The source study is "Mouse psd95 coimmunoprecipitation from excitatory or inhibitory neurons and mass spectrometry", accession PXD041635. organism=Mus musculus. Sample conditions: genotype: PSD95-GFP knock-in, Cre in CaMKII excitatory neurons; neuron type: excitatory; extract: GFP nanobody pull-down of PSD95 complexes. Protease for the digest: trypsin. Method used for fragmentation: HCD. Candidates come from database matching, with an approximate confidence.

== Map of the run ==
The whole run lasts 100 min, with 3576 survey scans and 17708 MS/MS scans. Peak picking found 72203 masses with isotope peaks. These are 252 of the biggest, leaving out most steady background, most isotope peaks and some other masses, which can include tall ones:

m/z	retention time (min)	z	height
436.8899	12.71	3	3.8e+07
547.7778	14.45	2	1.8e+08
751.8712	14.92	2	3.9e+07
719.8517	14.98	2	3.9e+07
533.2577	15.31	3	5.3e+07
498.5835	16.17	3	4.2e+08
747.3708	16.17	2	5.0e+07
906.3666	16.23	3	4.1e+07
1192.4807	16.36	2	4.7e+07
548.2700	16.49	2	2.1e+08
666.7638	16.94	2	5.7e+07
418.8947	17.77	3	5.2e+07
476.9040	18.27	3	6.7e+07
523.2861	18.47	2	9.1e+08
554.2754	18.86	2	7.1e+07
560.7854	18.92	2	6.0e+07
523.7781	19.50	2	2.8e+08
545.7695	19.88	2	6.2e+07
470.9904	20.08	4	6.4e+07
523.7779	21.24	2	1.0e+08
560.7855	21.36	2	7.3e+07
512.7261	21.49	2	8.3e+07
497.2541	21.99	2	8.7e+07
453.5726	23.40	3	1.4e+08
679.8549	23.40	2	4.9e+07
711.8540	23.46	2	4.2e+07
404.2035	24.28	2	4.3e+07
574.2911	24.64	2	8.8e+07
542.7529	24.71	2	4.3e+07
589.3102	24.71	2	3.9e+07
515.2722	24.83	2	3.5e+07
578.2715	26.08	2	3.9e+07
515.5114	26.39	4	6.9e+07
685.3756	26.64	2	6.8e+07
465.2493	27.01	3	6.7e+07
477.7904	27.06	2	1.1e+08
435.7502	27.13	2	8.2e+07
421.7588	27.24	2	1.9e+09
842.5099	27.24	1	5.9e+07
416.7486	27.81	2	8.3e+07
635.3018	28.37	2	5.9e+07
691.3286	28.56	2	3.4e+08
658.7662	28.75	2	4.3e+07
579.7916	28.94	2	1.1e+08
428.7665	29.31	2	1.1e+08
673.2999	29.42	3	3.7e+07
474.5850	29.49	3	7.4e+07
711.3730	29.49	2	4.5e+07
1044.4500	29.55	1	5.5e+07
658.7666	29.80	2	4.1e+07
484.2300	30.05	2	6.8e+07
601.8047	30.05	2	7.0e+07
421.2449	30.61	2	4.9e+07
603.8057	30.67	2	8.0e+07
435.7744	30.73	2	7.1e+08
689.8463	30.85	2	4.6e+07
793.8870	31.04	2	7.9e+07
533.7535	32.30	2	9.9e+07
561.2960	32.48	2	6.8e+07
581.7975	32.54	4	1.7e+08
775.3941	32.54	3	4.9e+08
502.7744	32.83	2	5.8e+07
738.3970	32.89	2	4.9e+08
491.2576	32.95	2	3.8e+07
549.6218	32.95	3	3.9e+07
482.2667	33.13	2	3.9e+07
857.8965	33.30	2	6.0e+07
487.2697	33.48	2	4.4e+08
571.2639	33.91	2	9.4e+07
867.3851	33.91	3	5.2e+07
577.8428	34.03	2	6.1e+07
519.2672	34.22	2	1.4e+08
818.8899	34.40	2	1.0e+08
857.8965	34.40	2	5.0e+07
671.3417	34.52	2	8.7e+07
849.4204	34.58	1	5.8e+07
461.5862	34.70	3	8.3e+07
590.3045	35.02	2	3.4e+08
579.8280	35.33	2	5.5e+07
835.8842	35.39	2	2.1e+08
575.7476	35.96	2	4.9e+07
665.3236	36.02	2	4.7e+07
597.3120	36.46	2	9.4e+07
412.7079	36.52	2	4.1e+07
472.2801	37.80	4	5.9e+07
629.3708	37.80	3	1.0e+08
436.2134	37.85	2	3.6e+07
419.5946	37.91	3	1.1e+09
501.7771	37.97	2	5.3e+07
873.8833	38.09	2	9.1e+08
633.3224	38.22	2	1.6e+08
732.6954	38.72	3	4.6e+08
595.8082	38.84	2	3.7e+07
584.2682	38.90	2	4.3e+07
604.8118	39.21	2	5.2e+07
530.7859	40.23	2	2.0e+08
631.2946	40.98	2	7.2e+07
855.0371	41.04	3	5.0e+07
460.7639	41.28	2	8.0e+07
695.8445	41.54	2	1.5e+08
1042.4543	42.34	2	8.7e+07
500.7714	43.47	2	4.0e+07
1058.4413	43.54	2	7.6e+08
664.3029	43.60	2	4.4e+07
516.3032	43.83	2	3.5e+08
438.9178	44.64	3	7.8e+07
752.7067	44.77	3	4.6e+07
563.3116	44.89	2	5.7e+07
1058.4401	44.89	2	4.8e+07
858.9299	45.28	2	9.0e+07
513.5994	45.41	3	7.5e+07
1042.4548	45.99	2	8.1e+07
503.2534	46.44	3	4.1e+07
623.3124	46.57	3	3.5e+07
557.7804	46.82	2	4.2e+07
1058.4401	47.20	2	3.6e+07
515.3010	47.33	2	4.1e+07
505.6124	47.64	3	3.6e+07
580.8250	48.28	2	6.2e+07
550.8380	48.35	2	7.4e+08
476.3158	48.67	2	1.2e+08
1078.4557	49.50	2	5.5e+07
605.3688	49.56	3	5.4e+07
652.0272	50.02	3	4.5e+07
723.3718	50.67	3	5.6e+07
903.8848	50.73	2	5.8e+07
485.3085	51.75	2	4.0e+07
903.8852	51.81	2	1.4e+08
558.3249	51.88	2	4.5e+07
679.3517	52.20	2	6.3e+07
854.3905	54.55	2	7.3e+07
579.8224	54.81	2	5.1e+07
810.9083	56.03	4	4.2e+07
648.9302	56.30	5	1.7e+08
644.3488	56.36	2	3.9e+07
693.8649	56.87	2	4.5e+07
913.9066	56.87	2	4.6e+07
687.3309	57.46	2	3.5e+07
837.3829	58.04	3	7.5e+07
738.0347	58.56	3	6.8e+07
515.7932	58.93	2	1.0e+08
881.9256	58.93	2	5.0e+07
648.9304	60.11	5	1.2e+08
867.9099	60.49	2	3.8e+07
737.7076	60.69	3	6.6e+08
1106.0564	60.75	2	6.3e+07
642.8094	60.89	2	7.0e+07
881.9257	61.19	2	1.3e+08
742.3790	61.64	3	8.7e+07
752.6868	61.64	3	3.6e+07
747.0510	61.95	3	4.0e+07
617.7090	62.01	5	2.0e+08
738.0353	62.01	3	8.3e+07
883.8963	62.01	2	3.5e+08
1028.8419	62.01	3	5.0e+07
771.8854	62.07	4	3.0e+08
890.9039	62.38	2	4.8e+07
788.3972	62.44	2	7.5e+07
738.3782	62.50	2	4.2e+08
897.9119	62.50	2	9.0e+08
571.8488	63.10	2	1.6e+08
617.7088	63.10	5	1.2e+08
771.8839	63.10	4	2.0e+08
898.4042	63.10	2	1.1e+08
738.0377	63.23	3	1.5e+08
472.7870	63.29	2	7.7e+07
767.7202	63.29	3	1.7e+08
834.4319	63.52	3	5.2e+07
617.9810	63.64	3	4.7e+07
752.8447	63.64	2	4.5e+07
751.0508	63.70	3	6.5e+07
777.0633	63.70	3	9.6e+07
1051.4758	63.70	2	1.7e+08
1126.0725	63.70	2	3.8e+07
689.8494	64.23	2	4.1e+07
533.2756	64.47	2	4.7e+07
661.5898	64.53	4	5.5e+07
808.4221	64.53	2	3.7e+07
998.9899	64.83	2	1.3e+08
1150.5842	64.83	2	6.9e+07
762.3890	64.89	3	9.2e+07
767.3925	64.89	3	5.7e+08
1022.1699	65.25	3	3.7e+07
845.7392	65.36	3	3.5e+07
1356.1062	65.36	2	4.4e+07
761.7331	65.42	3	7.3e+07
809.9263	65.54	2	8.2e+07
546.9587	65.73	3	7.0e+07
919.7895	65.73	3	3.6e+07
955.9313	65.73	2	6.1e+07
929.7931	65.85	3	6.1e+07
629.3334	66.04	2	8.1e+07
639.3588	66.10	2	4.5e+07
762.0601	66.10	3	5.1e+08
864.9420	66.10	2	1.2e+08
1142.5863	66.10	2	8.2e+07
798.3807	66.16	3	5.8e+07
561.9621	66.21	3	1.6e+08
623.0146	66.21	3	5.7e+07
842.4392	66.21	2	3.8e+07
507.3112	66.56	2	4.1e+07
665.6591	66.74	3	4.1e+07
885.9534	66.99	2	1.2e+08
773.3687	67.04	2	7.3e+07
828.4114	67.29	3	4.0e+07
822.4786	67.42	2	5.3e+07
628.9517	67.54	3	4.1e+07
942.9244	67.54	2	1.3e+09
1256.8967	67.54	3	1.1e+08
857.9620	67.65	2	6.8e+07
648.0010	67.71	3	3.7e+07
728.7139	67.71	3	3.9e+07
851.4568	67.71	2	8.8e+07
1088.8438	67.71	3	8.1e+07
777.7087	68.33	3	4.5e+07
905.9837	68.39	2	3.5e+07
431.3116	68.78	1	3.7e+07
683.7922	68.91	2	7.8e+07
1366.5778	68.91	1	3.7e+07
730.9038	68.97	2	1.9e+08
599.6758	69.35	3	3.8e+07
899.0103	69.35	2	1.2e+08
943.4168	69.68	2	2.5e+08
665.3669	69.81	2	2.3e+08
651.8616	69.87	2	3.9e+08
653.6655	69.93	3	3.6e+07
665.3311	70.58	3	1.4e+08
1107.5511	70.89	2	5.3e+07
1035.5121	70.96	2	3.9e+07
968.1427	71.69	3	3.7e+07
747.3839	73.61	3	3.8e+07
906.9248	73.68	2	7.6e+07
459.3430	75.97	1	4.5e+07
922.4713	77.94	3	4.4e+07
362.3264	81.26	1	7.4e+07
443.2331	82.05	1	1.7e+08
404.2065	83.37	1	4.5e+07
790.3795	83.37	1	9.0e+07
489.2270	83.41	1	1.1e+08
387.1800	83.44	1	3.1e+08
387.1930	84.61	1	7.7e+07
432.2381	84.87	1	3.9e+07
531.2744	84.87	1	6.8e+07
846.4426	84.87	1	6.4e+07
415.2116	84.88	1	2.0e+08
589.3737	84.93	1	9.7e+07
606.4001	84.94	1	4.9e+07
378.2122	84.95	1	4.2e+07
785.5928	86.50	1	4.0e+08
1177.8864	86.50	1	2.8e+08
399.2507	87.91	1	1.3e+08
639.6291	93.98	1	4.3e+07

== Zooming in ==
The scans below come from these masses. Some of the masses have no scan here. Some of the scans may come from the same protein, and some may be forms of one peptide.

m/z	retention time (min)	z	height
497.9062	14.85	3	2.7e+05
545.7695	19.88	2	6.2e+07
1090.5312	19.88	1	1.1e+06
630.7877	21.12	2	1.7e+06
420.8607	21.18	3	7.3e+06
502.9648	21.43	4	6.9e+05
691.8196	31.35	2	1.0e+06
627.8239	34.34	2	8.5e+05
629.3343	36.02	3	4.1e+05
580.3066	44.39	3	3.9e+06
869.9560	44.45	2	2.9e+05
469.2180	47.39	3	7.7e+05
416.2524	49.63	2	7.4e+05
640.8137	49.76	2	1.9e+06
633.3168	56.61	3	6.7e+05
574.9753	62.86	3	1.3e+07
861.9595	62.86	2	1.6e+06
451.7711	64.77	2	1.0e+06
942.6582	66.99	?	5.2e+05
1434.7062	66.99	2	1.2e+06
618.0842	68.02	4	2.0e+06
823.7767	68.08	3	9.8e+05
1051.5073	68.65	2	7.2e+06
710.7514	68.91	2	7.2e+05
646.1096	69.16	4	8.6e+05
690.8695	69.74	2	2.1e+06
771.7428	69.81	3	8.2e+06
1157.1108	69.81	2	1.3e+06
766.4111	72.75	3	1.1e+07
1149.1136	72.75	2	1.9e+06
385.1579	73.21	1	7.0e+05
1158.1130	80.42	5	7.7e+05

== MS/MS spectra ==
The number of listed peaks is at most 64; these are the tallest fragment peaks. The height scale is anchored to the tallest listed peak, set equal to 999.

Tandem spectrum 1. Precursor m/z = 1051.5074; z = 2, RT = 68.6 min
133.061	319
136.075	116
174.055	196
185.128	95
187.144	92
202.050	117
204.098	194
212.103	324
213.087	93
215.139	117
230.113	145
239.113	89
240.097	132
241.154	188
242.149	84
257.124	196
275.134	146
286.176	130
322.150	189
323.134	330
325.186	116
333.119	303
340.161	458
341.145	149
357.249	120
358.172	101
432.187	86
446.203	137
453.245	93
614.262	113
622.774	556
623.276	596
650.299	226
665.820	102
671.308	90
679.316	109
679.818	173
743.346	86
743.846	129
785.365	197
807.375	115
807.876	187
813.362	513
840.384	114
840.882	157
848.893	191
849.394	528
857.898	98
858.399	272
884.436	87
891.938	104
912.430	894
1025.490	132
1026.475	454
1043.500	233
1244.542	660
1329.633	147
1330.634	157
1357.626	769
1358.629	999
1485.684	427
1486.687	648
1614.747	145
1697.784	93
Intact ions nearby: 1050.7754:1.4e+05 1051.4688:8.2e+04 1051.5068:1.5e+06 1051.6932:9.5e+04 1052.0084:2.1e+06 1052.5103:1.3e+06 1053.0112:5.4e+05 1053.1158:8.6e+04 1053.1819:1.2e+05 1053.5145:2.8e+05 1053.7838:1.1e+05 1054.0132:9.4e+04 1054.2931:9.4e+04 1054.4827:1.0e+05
Fragment matches: none made
Proposed peptide: no reliable match

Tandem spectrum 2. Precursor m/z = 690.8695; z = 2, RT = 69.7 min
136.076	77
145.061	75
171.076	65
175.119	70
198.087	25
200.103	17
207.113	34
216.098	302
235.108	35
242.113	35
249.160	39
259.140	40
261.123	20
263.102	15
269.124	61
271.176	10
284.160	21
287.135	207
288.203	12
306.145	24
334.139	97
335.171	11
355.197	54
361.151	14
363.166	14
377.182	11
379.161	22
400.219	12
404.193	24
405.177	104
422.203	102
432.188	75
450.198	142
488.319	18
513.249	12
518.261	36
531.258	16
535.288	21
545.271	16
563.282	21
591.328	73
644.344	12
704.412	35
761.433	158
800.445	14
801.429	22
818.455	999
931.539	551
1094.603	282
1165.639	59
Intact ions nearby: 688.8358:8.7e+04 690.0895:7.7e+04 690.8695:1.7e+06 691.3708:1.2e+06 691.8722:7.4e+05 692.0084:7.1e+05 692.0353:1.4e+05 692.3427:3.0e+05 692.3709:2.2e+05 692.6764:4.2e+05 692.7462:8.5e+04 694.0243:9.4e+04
Fragment matches: y1 175.12; y2 288.20; y4 488.32; y5 591.33; y6 704.41; y7 761.43; y8 818.46; y9 931.54; y10 1094.60; y11 1165.64; b2 145.06; b3 216.10; b4 287.14; b5 450.20; b6 563.28; y2-NH3 271.18; y8-H2O 800.45; y8-NH3 801.43; b3-H2O 198.09; b4-H2O 269.12; b5-H2O 432.19; b6-H2O 545.27; a4 259.14; a5 422.20; a6 535.29; internal GAA 200.10; internal AY-CO 207.11; internal AY 235.11; internal AAY 306.15; internal GAAY 363.17; immonium Y 136.08
Proposed peptide: SGAAYIGGICSLLR 99%
From: Disintegrin and metalloproteinase domain-containing protein 22 (Adam22, Q9R1V6)

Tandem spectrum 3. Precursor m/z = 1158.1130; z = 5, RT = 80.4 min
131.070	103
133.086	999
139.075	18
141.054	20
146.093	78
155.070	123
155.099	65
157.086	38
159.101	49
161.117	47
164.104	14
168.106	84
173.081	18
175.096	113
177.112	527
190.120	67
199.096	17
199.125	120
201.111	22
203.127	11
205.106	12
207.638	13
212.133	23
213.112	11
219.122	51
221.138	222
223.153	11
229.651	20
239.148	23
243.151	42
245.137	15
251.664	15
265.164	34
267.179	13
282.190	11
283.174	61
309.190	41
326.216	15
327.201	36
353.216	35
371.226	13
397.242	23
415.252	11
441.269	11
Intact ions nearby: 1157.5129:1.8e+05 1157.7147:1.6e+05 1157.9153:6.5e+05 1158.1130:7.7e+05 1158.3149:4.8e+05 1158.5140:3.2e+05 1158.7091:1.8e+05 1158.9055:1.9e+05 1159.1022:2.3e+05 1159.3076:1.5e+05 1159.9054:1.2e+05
Fragment matches: none made
Proposed peptide: unidentified

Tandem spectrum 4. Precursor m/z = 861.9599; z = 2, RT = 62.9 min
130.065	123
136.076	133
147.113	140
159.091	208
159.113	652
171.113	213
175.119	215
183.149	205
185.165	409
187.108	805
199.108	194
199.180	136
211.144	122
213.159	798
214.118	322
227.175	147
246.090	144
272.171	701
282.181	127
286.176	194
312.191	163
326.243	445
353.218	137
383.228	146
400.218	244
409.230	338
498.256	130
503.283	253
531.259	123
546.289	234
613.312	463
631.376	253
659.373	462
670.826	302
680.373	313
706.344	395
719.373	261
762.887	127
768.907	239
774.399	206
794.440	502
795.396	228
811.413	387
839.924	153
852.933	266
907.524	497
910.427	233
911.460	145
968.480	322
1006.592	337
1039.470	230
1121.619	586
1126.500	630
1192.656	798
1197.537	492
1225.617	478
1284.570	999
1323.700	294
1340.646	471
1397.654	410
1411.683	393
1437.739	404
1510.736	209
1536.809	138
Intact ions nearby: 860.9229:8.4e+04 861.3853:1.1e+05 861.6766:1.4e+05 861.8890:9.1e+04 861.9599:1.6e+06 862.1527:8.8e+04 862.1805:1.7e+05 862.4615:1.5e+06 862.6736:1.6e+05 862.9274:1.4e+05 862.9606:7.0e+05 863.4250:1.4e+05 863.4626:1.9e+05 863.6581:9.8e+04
Fragment matches: y1 147.11; y4 503.28; y5 631.38; y6 794.44; y7 907.52; y8 1006.59; y9 1121.62; y10 1192.66; y11 1323.70; y12 1437.74; y12++ 719.37; y13 1536.81; y13++ 768.91; b2 187.11; b3 286.18; b4 400.22; b5 531.26; b9-H2O 911.46; a2 159.11; immonium Y 136.08
Proposed peptide: SVVNMADVIYKDQLK 99%
From: Disintegrin and metalloproteinase domain-containing protein 22 (Adam22, Q9R1V6)

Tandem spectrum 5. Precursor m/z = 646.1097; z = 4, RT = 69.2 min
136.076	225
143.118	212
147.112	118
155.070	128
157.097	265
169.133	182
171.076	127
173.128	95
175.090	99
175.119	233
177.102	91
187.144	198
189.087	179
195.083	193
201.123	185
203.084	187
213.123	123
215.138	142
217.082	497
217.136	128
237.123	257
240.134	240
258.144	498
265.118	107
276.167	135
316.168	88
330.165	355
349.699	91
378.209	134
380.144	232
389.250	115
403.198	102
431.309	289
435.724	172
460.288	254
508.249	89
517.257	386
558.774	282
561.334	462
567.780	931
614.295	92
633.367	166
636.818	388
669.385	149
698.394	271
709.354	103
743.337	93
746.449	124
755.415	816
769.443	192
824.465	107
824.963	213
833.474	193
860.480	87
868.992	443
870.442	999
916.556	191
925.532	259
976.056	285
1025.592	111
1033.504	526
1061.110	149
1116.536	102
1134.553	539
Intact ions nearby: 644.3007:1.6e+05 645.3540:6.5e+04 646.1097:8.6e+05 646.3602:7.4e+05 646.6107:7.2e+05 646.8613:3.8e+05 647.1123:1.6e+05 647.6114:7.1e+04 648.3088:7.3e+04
Fragment matches: y1 147.11; y3 431.31; y5 633.37; y6 746.45; y8 916.56; y12++ 669.39; y14++ 769.44; y15++ 833.47; y16++ 868.99; y17++ 925.53; y18++ 976.06; y19++ 1025.59; y20++ 1061.11; b2 217.08; b3 330.17; y15-H2O++ 824.47; y15-NH3++ 824.96; y16-NH3++ 860.48; a2 189.09; internal LMA 316.17; internal MAVT 403.20
Proposed peptide: TDLMAVTLAQSLAHNVGIISDKRK 99%
From: Disintegrin and metalloproteinase domain-containing protein 22 (Adam22, Q9R1V6)

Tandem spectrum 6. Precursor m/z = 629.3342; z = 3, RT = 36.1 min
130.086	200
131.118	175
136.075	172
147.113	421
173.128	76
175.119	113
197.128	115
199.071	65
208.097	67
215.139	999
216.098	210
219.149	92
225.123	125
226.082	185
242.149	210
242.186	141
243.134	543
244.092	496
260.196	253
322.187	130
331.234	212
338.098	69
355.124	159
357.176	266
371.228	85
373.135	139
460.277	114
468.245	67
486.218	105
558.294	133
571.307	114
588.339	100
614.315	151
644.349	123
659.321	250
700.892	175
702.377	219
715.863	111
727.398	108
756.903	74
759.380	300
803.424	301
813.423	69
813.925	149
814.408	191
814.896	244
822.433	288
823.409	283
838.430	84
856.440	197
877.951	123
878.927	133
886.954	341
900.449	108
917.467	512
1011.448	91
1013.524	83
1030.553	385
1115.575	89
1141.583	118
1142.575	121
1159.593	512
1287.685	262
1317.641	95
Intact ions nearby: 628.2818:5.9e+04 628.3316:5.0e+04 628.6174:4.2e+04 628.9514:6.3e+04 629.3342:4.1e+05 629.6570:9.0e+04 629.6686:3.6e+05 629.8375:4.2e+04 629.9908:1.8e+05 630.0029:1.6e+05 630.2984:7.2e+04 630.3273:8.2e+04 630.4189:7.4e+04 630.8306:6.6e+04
Fragment matches: y1 147.11; y2 260.20; y3 331.23; y4 460.28; y5 588.34; y6 702.38; y7 803.42; y8 917.47; y9 1030.55; y10 1159.59; y11 1287.69; y11++ 644.35; y12++ 700.89; y14++ 822.43; y15++ 886.95; b2 243.13; b3 357.18; b4 486.22; b6 727.40; b7 856.44; y1-NH3 130.09; y2-H2O 242.19; y5-NH3 571.31; y8-NH3 900.45; y9-NH3 1013.52; y10-H2O 1141.58; y10-NH3 1142.58; y13-NH3++ 756.90; y14-H2O++ 813.42; y14-NH3++ 813.93; y15-H2O++ 877.95; b2-H2O 225.12; b7-H2O 838.43; a2 215.14; internal NT 216.10; internal EN-H2O 226.08; internal EN 244.09; internal ENE-H2O 355.12; internal ELK 371.23; internal ENE 373.14
Proposed peptide: IENELKEINTNQEALK 99%
From: V-type proton ATPase 116 kDa subunit a 1 (Atp6v0a1, Q9Z1G4)

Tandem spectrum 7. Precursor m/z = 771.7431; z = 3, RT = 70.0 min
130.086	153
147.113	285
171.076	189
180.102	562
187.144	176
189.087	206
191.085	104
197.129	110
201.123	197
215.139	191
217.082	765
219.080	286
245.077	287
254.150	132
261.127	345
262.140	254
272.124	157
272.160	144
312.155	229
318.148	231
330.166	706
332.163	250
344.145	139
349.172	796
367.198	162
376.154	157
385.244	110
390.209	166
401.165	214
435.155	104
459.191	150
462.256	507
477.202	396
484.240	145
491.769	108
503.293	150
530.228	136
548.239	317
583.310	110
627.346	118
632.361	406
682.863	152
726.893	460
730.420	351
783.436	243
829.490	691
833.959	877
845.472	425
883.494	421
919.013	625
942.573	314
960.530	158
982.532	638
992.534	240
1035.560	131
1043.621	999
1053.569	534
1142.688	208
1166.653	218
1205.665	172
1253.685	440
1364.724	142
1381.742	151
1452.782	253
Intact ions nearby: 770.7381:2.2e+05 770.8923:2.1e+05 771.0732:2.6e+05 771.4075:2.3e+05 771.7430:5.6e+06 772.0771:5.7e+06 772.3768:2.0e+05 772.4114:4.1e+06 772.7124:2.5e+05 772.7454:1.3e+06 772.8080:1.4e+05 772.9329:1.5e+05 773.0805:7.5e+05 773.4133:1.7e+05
Relative to scan 5, the neutral mass is about 268.20 Da lighter. The peaks in common include scan 5's b2, b3 and y1.
Fragment matches: y1 147.11; y2 262.14; y3 349.17; y4 462.26; y6 632.36; y8 845.47; y9 982.53; y9++ 491.77; y10 1053.57; y11 1166.65; y12 1253.69; y12++ 627.35; y13 1381.74; y14 1452.78; y14++ 726.89; y15++ 783.44; y16++ 833.96; y17++ 883.49; y18++ 919.01; y19++ 992.53; b2 217.08; b3 330.17; b4 477.20; b5 548.24; y1-NH3 130.09; y10-H2O 1035.56; y13-NH3 1364.72; y13-NH3++ 682.86; y19-CH4SO++ 960.53; b3-H2O 312.16; b4-H2O 459.19; b5-CH4SO 484.24; b5-H2O 530.23; b6-CH4SO 583.31; a2 189.09; internal TL-CO 187.14; internal M[+15.9949]A-CO 191.09; internal TL-H2O 197.13; internal VT 201.12; internal TL 215.14; internal M[+15.9949]A 219.08; internal AVT-H2O 254.15; internal LM[+15.9949] 261.13; internal AVT 272.16; internal M[+15.9949]AV 318.15; internal LM[+15.9949]A 332.16; internal DLM[+15.9949] 376.15; internal AVTL 385.24
Proposed peptide: TDLM[+15.9949]AVTLAQSLAHNVGIISDK 99%
From: Disintegrin and metalloproteinase domain-containing protein 22 (Adam22, Q9R1V6)

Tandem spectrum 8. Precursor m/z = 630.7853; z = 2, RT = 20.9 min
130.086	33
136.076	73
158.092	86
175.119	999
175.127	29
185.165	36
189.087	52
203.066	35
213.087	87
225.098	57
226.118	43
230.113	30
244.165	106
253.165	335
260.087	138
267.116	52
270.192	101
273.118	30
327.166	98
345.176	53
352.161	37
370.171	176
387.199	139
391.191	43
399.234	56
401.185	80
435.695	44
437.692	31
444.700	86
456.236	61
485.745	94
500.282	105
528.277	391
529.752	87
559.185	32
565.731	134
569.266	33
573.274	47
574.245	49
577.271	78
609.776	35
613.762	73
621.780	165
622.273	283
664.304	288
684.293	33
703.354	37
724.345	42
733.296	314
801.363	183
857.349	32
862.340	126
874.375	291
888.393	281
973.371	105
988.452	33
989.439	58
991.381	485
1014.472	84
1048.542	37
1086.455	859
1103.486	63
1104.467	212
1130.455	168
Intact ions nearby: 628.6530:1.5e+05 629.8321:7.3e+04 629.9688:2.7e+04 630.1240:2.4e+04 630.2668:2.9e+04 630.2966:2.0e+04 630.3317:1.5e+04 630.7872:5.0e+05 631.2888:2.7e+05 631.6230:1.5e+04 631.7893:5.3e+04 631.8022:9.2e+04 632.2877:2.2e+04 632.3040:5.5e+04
Fragment matches: y1 175.12; y3 391.19; y4 577.27; y5 664.30; y6 801.36; y6++ 401.19; y7 888.39; y7++ 444.70; y9++ 529.75; b2 203.07; b3 260.09; b7 684.29; b10 1086.46; y1-NH3 158.09; precursor-H2O++ 621.78; precursor-NH3++ 622.27; internal SH 225.10
Proposed peptide: SN[+0.9840]GLSHSWSER 98%
From: Disintegrin and metalloproteinase domain-containing protein 22 (Adam22, Q9R1V6)

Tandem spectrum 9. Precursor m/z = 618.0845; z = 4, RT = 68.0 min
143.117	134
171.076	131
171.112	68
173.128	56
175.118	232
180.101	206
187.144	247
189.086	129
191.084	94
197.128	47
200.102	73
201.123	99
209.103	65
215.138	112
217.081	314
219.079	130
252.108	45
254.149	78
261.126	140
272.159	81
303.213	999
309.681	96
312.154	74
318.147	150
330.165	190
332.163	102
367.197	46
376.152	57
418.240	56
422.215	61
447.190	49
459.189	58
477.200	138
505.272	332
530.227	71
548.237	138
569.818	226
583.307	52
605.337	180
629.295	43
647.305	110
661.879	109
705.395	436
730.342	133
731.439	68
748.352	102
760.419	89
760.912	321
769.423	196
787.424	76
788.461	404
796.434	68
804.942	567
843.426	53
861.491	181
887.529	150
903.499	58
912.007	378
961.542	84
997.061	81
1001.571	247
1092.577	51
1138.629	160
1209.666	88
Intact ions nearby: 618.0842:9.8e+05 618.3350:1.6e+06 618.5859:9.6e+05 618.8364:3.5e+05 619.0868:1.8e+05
Relative to scan 7, the neutral mass is about 156.10 Da heavier. The peaks in common include that scan's b2, b3, b4 and b5. Shifted by that mass: that scan's y1 to 303.21 (y2 here), y2 to 418.24 (y3 here), y3 to 505.27 (y4 here), y6 to 788.46 (y7 here), y8 to 1001.57 (y9 here).
Fragment matches: y1 175.12; y2 303.21; y3 418.24; y4 505.27; y5++ 309.68; y6 731.44; y7 788.46; y8 887.53; y9 1001.57; y10 1138.63; y10++ 569.82; y11 1209.67; y11++ 605.34; y12++ 661.88; y13++ 705.40; y14++ 769.42; y15++ 804.94; y16++ 861.49; y17++ 912.01; y18++ 961.54; y19++ 997.06; b2 217.08; b3 330.17; b4 477.20; b5 548.24; b6 647.31; b7 748.35; y14-H2O++ 760.42; y14-NH3++ 760.91; y15-NH3++ 796.43; y17-NH3++ 903.50; b3-H2O 312.15; b4-H2O 459.19; b5-H2O 530.23; b6-CH4SO 583.31; b6-H2O 629.30; b7-H2O 730.34; b8-H2O 843.43; a2 189.09; internal AV-CO 143.12; internal AV 171.11; internal VT-CO 173.13; internal TL-CO 187.14; internal M[+15.9949]A-CO 191.08; internal TL-H2O 197.13; internal AQ 200.10; internal VT 201.12; internal AH 209.10; internal TL 215.14; internal M[+15.9949]A 219.08; internal HN 252.11; internal AVT-H2O 254.15; internal LM[+15.9949] 261.13; internal AVT 272.16; internal M[+15.9949]AV 318.15; internal LM[+15.9949]A 332.16; internal DLM[+15.9949] 376.15; internal AHNV 422.22; internal DLM[+15.9949]A 447.19
Proposed peptide: TDLM[+15.9949]AVTLAQSLAHNVGIISDKR 99%
From: Disintegrin and metalloproteinase domain-containing protein 22 (Adam22, Q9R1V6)

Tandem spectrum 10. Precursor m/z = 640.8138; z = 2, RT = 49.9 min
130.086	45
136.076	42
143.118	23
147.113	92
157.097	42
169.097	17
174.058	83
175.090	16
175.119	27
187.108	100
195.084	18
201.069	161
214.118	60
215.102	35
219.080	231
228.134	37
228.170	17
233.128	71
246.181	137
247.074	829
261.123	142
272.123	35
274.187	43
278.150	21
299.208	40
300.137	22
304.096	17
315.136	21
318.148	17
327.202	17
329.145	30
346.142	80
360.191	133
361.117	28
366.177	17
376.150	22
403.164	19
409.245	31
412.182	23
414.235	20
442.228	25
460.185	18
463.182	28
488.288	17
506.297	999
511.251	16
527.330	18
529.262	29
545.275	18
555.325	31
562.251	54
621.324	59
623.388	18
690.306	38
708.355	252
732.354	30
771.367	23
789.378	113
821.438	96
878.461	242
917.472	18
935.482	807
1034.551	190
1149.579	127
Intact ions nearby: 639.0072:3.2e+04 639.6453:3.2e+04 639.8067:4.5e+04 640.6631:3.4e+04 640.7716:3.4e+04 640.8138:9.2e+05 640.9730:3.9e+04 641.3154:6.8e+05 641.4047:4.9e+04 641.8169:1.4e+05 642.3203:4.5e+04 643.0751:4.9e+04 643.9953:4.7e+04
Fragment matches: y1 147.11; y2 246.18; y3 409.25; y4 506.30; y5 621.32; y6 708.36; y7 821.44; y8 878.46; y9 935.48; y10 1034.55; y11 1149.58; b2 247.07; b3 346.14; b4 403.16; b5 460.19; y1-NH3 130.09; y2-H2O 228.17; y4-H2O 488.29; y9-H2O 917.47; a2 219.08; a3 318.15; internal VG 157.10; internal DV-CO 187.11; internal VGG 214.12; internal DV 215.10; internal GGL 228.13; internal PY-CO 233.13; internal PY 261.12; internal DVG 272.12; internal VGGL 327.20; internal DVGG 329.15; internal PYV 360.19; internal DPY 376.15; internal SDPY 463.18; immonium Y 136.08
Proposed peptide: MDVGGLSDPYVK 99%
From: Synaptotagmin-1 (Syt1, P46096) (or a close relative)

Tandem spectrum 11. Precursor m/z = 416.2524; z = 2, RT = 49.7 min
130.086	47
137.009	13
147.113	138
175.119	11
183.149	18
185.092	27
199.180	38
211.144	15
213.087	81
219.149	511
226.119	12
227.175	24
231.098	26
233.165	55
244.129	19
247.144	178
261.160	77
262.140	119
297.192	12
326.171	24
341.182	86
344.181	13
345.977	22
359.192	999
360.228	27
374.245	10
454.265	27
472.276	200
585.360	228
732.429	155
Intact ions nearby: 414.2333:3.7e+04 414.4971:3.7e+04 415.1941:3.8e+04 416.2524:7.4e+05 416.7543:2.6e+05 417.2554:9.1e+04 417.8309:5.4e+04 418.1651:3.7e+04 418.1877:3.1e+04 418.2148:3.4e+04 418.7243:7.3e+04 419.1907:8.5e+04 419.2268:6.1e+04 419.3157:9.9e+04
Fragment matches: y1 147.11; y2 262.14; y3 359.19; y4 472.28; y5 585.36; y6 732.43; b2 247.14; b3 360.23; y1-NH3 130.09; y2-H2O 244.13; y3-H2O 341.18; y4-H2O 454.27; a2 219.15; internal LP-CO 183.15; internal PD-CO 185.09; internal LL-CO 199.18; internal LP 211.14; internal PD 213.09; internal LL 227.18; internal FL-CO 233.17; internal FL 261.16; internal LPD 326.17; internal FLL 374.25
Proposed peptide: VFLLPDK 99%
From: Synaptotagmin-1 (Syt1, P46096) (or a close relative)

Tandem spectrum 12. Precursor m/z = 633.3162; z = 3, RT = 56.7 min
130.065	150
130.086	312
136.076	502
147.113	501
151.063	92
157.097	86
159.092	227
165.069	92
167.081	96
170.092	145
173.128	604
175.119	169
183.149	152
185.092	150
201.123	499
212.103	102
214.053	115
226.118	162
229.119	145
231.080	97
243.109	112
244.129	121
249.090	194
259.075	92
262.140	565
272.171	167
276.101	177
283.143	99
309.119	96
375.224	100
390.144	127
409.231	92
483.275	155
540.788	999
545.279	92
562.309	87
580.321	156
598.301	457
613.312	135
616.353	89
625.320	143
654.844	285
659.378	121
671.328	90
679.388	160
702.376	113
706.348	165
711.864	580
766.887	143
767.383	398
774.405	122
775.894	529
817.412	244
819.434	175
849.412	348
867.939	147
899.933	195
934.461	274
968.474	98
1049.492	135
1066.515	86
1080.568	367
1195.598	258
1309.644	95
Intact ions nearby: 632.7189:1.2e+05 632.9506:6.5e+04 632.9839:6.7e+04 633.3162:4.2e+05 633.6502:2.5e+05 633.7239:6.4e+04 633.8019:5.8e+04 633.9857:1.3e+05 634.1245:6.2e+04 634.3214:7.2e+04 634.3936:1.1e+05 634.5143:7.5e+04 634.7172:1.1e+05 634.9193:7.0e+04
Fragment matches: y1 147.11; y2 262.14; y3 375.22; y5 625.32; y8++ 483.28; y9 1080.57; y9++ 540.79; y10 1195.60; y10++ 598.30; y11++ 654.84; y12++ 711.86; y13++ 775.89; y14++ 849.41; y15++ 899.93; b2 201.12; y1-NH3 130.09; y2-H2O 244.13; y13-H2O++ 766.89; y13-NH3++ 767.38; y14-CH4SO++ 817.41; y15-CH4SO++ 867.94; a2 173.13; internal LN[+0.9840] 229.12; internal TM[+15.9949]-H2O 231.08; internal QN 243.11; internal TM[+15.9949] 249.09; internal M[+15.9949]Q 276.10; internal M[+15.9949]QN 390.14; immonium Y 136.08
Proposed peptide: VTM[+15.9949]QNLN[+0.9840]DRLASYLDK 99%
From: Keratin, type I cytoskeletal 10 (KRT10, P13645, Homo sapiens) (or a close relative), a common contaminant

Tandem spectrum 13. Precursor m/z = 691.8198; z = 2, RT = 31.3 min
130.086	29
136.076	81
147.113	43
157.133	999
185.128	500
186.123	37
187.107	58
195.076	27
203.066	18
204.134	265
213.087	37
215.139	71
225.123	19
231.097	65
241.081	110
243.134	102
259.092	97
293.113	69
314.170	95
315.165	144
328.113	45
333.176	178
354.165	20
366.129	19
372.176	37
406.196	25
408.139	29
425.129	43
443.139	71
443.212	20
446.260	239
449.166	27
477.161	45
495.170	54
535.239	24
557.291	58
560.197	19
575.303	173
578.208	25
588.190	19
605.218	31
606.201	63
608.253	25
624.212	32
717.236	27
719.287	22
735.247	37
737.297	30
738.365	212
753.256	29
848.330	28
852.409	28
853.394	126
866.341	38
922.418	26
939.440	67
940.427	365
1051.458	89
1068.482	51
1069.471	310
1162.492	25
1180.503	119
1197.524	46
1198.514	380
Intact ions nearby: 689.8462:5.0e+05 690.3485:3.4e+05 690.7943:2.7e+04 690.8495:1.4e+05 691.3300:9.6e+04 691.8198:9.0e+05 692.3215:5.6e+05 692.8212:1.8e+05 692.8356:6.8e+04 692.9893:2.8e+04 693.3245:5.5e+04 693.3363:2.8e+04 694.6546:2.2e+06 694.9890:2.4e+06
Fragment matches: none made
Proposed peptide: unidentified

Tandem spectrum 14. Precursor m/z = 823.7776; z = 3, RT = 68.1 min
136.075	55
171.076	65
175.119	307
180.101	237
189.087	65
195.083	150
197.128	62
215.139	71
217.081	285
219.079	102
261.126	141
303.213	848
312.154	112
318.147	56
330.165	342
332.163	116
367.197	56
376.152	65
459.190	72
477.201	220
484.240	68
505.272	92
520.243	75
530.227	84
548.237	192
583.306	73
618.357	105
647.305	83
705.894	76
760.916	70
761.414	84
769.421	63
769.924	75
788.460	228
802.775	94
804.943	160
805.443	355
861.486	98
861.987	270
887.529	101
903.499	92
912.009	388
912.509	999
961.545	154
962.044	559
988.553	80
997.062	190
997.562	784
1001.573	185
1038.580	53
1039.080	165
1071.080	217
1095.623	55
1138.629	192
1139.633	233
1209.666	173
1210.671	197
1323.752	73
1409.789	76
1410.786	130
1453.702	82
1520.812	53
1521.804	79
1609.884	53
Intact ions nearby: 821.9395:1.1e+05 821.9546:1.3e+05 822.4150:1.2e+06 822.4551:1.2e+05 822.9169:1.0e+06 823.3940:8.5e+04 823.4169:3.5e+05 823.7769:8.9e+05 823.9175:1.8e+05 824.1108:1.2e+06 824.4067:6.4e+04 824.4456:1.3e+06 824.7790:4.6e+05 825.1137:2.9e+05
Same neutral mass as scan 9, in a different charge state and at about the same time. Recurring here: scan 9's y10, y11, y14++, y15++, y16++, y17++, y18++ and y19++.
Fragment matches: y1 175.12; y2 303.21; y4 505.27; y5 618.36; y7 788.46; y8 887.53; y9 1001.57; y10 1138.63; y11 1209.67; y13 1409.79; y14++ 769.42; y15++ 804.94; y16++ 861.49; y17++ 912.01; y18++ 961.55; y19++ 997.06; b2 217.08; b3 330.17; b4 477.20; b5 548.24; b6 647.31; y14-NH3 1520.81; y14-NH3++ 760.92; y17-NH3++ 903.50; y19-NH3++ 988.55; b3-H2O 312.15; b4-H2O 459.19; b5-CH4SO 484.24; b5-H2O 530.23; b6-CH4SO 583.31; a2 189.09; a5 520.24; internal TL-H2O 197.13; internal TL 215.14; internal M[+15.9949]A 219.08; internal LM[+15.9949] 261.13; internal M[+15.9949]AV 318.15; internal LM[+15.9949]A 332.16; internal DLM[+15.9949] 376.15; y14-NH3++ 13C 761.41; y14++ 13C 769.92; y10 13C 1139.63; y11 13C 1210.67; y13 13C 1410.79; y14-NH3 13C 1521.80
Proposed peptide: TDLM[+15.9949]AVTLAQSLAHNVGIISDKR 99%
From: Disintegrin and metalloproteinase domain-containing protein 22 (Adam22, Q9R1V6)

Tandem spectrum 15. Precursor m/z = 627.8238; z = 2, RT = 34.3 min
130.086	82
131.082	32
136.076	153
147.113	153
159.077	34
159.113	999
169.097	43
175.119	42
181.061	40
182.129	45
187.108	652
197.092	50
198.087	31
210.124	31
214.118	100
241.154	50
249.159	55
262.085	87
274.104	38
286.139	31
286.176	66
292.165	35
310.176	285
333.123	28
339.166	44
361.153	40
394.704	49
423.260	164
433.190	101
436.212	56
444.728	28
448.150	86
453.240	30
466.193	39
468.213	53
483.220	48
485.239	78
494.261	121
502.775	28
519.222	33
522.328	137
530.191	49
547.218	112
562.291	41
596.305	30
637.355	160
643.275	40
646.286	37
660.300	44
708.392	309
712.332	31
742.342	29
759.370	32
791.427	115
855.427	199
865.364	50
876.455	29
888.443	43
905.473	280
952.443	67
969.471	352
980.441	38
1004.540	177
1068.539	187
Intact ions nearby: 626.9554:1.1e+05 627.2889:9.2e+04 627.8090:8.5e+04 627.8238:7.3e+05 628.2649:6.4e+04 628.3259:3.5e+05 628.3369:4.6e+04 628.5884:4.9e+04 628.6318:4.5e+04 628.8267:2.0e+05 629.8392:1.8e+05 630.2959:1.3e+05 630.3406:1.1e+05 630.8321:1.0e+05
Against scan 4, the neutral mass is about 468.27 Da lighter. Shared peaks include that scan's b2, b3 and y1. Moved by the same mass, divided by the ion's charge: that scan's y11 to 855.43 (y7 here), y12 to 969.47 (y8 here), y12++ to 485.24 (y8++ here), y13 to 1068.54 (y9 here).
Fragment matches: y1 147.11; y2 310.18; y3 423.26; y4 522.33; y5 637.36; y6 708.39; y7 855.43; y8 969.47; y8++ 485.24; y9 1068.54; b2 187.11; b3 286.18; y1-NH3 130.09; y2-H2O 292.17; y7-CH4SO 791.43; y8-CH4SO 905.47; y8-NH3 952.44; y8-CH4SO++ 453.24; y9-CH4SO 1004.54; b2-H2O 169.10; a2 159.11; internal VN 214.12; internal NM[+15.9949] 262.09; internal ADV 286.14; internal NM[+15.9949]A 333.12; internal VNM[+15.9949] 361.15; internal NM[+15.9949]AD 448.15; immonium Y 136.08
Proposed peptide: SVVNM[+15.9949]ADVIYK 99%
From: Disintegrin and metalloproteinase domain-containing protein 22 (Adam22, Q9R1V6)

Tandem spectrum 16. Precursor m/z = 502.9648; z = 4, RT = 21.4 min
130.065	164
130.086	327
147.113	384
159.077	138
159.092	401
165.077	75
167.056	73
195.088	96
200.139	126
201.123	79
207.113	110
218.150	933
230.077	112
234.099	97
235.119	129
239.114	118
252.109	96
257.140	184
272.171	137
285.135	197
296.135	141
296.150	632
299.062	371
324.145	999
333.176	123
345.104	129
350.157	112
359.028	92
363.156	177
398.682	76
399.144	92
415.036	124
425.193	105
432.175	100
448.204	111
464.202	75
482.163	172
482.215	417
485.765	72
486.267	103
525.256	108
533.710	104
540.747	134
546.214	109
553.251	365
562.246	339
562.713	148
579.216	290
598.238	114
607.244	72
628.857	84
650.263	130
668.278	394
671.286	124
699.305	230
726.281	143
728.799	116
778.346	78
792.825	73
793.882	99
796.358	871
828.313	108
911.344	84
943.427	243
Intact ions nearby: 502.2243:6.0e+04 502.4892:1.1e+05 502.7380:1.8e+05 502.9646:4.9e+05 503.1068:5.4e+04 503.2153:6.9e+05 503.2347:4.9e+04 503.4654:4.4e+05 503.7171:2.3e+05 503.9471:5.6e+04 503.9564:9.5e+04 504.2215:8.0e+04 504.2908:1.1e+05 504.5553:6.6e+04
Fragment matches: y1 147.11; y2 218.15; y3 333.18; y4 448.20; y5 562.25; y6 699.31; y6++ 350.16; y7 796.36; y7++ 398.68; y8 943.43; y9++ 540.75; y12++ 671.29; y13++ 728.80; y15++ 792.83; b2 324.15; b3 425.19; b4 482.22; b5 553.25; b6 668.28; b8 828.31; b10++ 533.71; b11++ 607.24; y1-NH3 130.09; y2-H2O 200.14; y2-NH3 201.12; y7-H2O 778.35; b4-H2O 464.20; b6-H2O 650.26; b9-H2O 911.34; b11-H2O++ 598.24; a2 296.15; a5 525.26; internal TG 159.08; internal ND 230.08; internal PH 235.12; internal TH 239.11; internal HN 252.11; internal HF-CO 257.14; internal HF 285.14; internal GTH 296.14; internal NDD 345.10; internal CGTH 399.14; internal HNDD 482.16; internal PHNDD 579.22; immonium W 159.09
Proposed peptide: HWTGADCGTHFPHNDDAK 99%
From: Disintegrin and metalloproteinase domain-containing protein 22 (Adam22, Q9R1V6)

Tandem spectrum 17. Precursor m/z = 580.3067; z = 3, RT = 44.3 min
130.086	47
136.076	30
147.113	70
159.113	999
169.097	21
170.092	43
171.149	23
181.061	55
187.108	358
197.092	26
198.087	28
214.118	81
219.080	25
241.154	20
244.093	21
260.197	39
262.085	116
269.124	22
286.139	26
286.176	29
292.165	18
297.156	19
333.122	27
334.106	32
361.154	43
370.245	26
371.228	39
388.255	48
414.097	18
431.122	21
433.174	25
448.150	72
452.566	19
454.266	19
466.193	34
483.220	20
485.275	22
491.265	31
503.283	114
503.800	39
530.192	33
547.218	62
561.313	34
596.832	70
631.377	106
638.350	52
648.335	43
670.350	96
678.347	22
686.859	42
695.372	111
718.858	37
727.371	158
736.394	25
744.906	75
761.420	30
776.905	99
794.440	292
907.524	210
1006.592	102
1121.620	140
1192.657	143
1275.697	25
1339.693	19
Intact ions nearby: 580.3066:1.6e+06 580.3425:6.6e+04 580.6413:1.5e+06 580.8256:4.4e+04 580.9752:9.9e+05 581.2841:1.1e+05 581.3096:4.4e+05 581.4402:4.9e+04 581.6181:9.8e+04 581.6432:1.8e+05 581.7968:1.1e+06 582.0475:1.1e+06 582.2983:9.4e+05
Compared with scan 4, this peptide measures about 15.99 Da heavier. The peaks in common include that scan's y1, y4, y5, y6, y7, y8, y9 and y10. Shifted by that mass, divided by the ion's charge: that scan's y11 to 1339.69, y12++ to 727.37, y13++ to 776.91.
Fragment matches: y1 147.11; y2 260.20; y3 388.26; y4 503.28; y5 631.38; y6 794.44; y7 907.52; y7++ 454.27; y8 1006.59; y8++ 503.80; y9 1121.62; y9++ 561.31; y10 1192.66; y10++ 596.83; y11 1339.69; y11++ 670.35; y12++ 727.37; y13++ 776.91; b2 187.11; b3 286.18; y1-NH3 130.09; y3-H2O 370.25; y3-NH3 371.23; y4-H2O 485.28; y11-CH4SO 1275.70; y11-CH4SO++ 638.35; y12-CH4SO++ 695.37; y12-NH3++ 718.86; y13-CH4SO++ 744.91; b2-H2O 169.10; a2 159.11; internal VN 214.12; internal M[+15.9949]A 219.08; internal DQ 244.09; internal NM[+15.9949] 262.09; internal ADV 286.14; internal YK 292.17; internal NM[+15.9949]A 333.12; internal M[+15.9949]AD 334.11; internal VNM[+15.9949] 361.15; internal M[+15.9949]ADV 433.17; internal NM[+15.9949]AD 448.15; immonium Y 136.08
Proposed peptide: SVVNM[+15.9949]ADVIYKDQLK 99%
From: Disintegrin and metalloproteinase domain-containing protein 22 (Adam22, Q9R1V6)

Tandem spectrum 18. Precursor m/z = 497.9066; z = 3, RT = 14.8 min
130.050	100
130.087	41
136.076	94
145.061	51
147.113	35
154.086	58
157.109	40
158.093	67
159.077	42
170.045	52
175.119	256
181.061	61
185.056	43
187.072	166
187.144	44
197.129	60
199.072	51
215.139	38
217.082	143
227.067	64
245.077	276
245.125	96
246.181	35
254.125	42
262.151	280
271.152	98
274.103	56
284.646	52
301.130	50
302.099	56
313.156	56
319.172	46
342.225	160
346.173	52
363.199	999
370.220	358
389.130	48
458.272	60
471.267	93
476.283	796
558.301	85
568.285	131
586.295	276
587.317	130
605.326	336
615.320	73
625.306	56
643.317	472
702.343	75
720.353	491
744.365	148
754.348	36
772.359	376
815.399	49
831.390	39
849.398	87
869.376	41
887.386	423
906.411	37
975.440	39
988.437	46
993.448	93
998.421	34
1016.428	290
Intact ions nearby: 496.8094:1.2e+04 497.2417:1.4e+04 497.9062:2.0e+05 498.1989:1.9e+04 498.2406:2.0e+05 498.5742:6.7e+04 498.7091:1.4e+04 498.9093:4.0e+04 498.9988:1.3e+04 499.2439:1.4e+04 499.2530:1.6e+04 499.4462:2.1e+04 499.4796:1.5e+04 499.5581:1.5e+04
Fragment matches: y1 175.12; y2 262.15; y3 363.20; y4 476.28; y5 605.33; y6 720.35; y7 849.40; y8 906.41; y9 993.45; b2 271.15; b3 370.22; b5 586.30; b6 643.32; b7 772.36; b8 887.39; b9 1016.43; y1-H2O 157.11; y1-NH3 158.09; y2-NH3 245.13; y3-NH3 346.17; y4-H2O 458.27; y5-H2O 587.32; y6-H2O 702.34; y7-H2O 831.39; y9-H2O 975.44; b2-NH3 254.13; b5-H2O 568.29; b5-H2O++ 284.65; b6-H2O 625.31; b6-H2O++ 313.16; b7-H2O 754.35; b8-H2O 869.38; b9-H2O 998.42; a3 342.23; a5 558.30; a6 615.32; a7 744.37; a9 988.44; internal SG 145.06; internal GE-CO 159.08; internal GE 187.07; internal LT-CO 187.14; internal LT-H2O 197.13; internal ES-H2O 199.07; internal LT 215.14; internal ES 217.08; internal ED-H2O 227.07; internal ED 245.08; internal ESG 274.10; internal GED 302.10; internal SGED 389.13
Proposed peptide: RNVESGEDELTSR 99%
From: Serine/threonine-protein phosphatase PGAM5, mitochondrial (Pgam5, Q8BX10)

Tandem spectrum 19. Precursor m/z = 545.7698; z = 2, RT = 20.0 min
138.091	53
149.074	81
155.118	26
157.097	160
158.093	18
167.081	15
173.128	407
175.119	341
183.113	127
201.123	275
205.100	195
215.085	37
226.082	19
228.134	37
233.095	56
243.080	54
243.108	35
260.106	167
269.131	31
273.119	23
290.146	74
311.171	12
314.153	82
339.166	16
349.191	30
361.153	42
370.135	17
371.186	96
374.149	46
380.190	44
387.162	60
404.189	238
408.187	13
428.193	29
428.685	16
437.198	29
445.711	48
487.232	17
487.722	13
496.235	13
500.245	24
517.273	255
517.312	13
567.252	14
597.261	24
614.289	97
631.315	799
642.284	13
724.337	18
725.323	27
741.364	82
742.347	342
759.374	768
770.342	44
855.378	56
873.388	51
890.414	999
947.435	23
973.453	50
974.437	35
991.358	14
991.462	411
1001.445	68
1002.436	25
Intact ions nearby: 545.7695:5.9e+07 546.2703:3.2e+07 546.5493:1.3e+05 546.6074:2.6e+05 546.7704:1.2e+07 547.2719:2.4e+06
Relative to scan 12, this peptide measures about 807.40 Da lighter. Shared peaks include that scan's b2. Moved by the same mass, divided by the ion's charge: scan 12's y14++ to 445.71 (y7++ here), y15++ to 496.24 (y8++ here).
Fragment matches: y1 175.12; y2 290.15; y3 404.19; y4 517.27; y5 631.32; y6 759.37; y6++ 380.19; y7 890.41; y7++ 445.71; y8 991.46; y8++ 496.24; b2 201.12; y1-NH3 158.09; y2-NH3 273.12; y3-NH3 387.16; y4-NH3 500.25; y5-NH3 614.29; y6-H2O 741.36; y6-NH3 742.35; y6-H2O++ 371.19; y7-NH3 873.39; y7-NH3++ 437.20; y8-H2O 973.45; y8-NH3 974.44; y8-H2O++ 487.23; y8-NH3++ 487.72; b2-H2O 183.11; b3-H2O 314.15; a2 173.13; internal TM-CO 205.10; internal TM-H2O 215.09; internal NL 228.13; internal TM 233.10; internal QN 243.11; internal MQ 260.11; internal TMQ 361.15; internal MQN 374.15
Proposed peptide: VTMQNLNDR 99%
From: Keratin, type I cytoskeletal 10 (KRT10, P13645, Homo sapiens) (or a close relative), a common contaminant

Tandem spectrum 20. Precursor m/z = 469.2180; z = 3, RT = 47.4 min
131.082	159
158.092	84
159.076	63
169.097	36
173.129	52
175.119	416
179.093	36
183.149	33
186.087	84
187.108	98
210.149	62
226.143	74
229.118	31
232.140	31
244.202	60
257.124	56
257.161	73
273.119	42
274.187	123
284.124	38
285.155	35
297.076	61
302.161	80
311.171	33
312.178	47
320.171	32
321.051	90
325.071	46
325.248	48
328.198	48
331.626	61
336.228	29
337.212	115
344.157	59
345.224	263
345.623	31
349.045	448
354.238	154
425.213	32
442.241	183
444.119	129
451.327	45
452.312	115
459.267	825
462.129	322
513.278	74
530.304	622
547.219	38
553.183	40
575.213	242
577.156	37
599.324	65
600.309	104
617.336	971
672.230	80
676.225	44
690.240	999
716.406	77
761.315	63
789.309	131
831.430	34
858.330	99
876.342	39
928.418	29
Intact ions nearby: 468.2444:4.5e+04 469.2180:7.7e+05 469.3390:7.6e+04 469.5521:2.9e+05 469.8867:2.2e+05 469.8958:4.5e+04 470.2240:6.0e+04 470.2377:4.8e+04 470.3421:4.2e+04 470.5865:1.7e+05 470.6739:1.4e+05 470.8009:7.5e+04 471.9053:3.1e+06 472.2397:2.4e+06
Fragment matches: y3++ 187.11; y5 617.34; y6 716.41; b5 690.24; b6 789.31; y5-H2O 599.32; y5-NH3 600.31; b5-H2O 672.23; a6 761.32
Proposed peptide: YSYM[+15.9949]EVIMPEK 70%
From: Interferon-activable protein 202 (Ifi202, Q9R002), if the peptide is right

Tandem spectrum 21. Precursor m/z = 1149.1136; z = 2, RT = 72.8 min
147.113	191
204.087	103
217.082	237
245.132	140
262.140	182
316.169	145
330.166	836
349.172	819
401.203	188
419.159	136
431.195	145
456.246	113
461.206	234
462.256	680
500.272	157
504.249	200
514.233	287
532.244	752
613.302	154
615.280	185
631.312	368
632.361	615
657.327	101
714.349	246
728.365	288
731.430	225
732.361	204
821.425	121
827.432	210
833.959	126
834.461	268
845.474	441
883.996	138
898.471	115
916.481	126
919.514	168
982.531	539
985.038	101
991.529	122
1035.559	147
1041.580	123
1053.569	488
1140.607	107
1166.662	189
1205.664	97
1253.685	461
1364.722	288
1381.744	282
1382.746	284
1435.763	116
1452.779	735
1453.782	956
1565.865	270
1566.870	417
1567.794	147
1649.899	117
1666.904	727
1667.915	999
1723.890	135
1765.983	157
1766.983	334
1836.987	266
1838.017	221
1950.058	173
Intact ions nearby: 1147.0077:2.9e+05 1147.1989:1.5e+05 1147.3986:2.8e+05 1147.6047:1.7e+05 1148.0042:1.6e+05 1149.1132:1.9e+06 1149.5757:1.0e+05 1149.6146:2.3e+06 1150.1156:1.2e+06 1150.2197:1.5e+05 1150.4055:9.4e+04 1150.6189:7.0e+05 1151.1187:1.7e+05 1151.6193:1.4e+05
Compared with scan 7, this peptide measures about 15.99 Da lighter. Recurring here: scan 7's y6, y8, y9, y10, y11, y12, y13 and y16++. Shifted by that mass: that scan's b4 to 461.21, b5 to 532.24.
Fragment matches: y1 147.11; y2 262.14; y3 349.17; y4 462.26; y6 632.36; y7 731.43; y8 845.47; y9 982.53; y10 1053.57; y11 1166.66; y12 1253.69; y13 1381.74; y15 1565.87; y16 1666.90; y16++ 833.96; y17 1765.98; b2 217.08; b3 330.17; b4 461.21; b5 532.24; b6 631.31; b7 732.36; b9 916.48; y10-H2O 1035.56; y13-NH3 1364.72; y14-NH3 1435.76; y16-NH3 1649.90; y19-H2O 1950.06; b5-H2O 514.23; b6-H2O 613.30; b7-H2O 714.35; b8-H2O 827.43; b9-H2O 898.47; a5 504.25; precursor-NH3++ 1140.61; internal LM 245.13; internal LMA 316.17; internal DLMA 431.20; y13 13C 1382.75; y15 13C 1566.87; y16 13C 1667.92
Proposed peptide: TDLMAVTLAQSLAHNVGIISDK 99%
From: Disintegrin and metalloproteinase domain-containing protein 22 (Adam22, Q9R1V6)

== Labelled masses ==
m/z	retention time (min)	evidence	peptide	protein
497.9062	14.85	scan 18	RNVESGEDELTSR	Pgam5
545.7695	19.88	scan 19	VTMQNLNDR	KRT10 of Homo sapiens (or a close relative), a contaminant
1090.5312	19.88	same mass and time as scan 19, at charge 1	VTMQNLNDR	KRT10 of Homo sapiens (or a close relative), a contaminant
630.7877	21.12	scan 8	SN[+0.9840]GLSHSWSER	Adam22
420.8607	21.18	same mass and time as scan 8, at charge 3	SN[+0.9840]GLSHSWSER	Adam22
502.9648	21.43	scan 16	HWTGADCGTHFPHNDDAK	Adam22
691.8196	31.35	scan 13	no label	-
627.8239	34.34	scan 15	SVVNM[+15.9949]ADVIYK	Adam22
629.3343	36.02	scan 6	IENELKEINTNQEALK	Atp6v0a1
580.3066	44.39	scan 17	SVVNM[+15.9949]ADVIYKDQLK	Adam22
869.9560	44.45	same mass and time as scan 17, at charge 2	SVVNM[+15.9949]ADVIYKDQLK	Adam22
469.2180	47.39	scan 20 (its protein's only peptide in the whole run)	YSYM[+15.9949]EVIMPEK (uncertain)	Ifi202, if the peptide is right (rests on one peptide)
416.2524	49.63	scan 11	VFLLPDK	Syt1 (or a close relative)
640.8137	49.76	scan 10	MDVGGLSDPYVK	Syt1 (or a close relative)
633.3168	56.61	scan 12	VTM[+15.9949]QNLN[+0.9840]DRLASYLDK	KRT10 of Homo sapiens (or a close relative), a contaminant
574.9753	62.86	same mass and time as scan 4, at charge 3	SVVNMADVIYKDQLK	Adam22
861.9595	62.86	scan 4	SVVNMADVIYKDQLK	Adam22
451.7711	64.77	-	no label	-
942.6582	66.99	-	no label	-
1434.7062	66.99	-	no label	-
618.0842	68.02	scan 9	TDLM[+15.9949]AVTLAQSLAHNVGIISDKR	Adam22
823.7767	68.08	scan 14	TDLM[+15.9949]AVTLAQSLAHNVGIISDKR	Adam22
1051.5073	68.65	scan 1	no label	-
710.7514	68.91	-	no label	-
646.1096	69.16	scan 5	TDLMAVTLAQSLAHNVGIISDKRK	Adam22
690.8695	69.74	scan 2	SGAAYIGGICSLLR	Adam22
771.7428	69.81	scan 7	TDLM[+15.9949]AVTLAQSLAHNVGIISDK	Adam22
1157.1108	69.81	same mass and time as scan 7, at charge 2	TDLM[+15.9949]AVTLAQSLAHNVGIISDK	Adam22
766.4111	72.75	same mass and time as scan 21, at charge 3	TDLMAVTLAQSLAHNVGIISDK	Adam22
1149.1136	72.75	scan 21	TDLMAVTLAQSLAHNVGIISDK	Adam22
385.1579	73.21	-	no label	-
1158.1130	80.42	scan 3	no label	-

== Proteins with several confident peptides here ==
- Scans 2, 4, 5, 7, 8, 9, 14, 15, 16, 17 and 21: 8 peptides of Disintegrin and metalloproteinase domain-containing protein 22 (Adam22, Q9R1V6). These scans cover residues 266-280, 338-351, 361-384, 703-720 and 802-812 of its 904 residues.
- Scans 10 and 11: 2 peptides of Synaptotagmin-1 (Syt1, P46096). These scans cover residues 183-189 and 302-313 of its 421 residues. Each could also come from a close relative.
- Scans 12 and 19: 2 peptides of Keratin, type I cytoskeletal 10 (KRT10, P13645, Homo sapiens), a common contaminant. These scans cover residues 148-163 of its 584 residues. 1 of the peptides could also come from a close relative.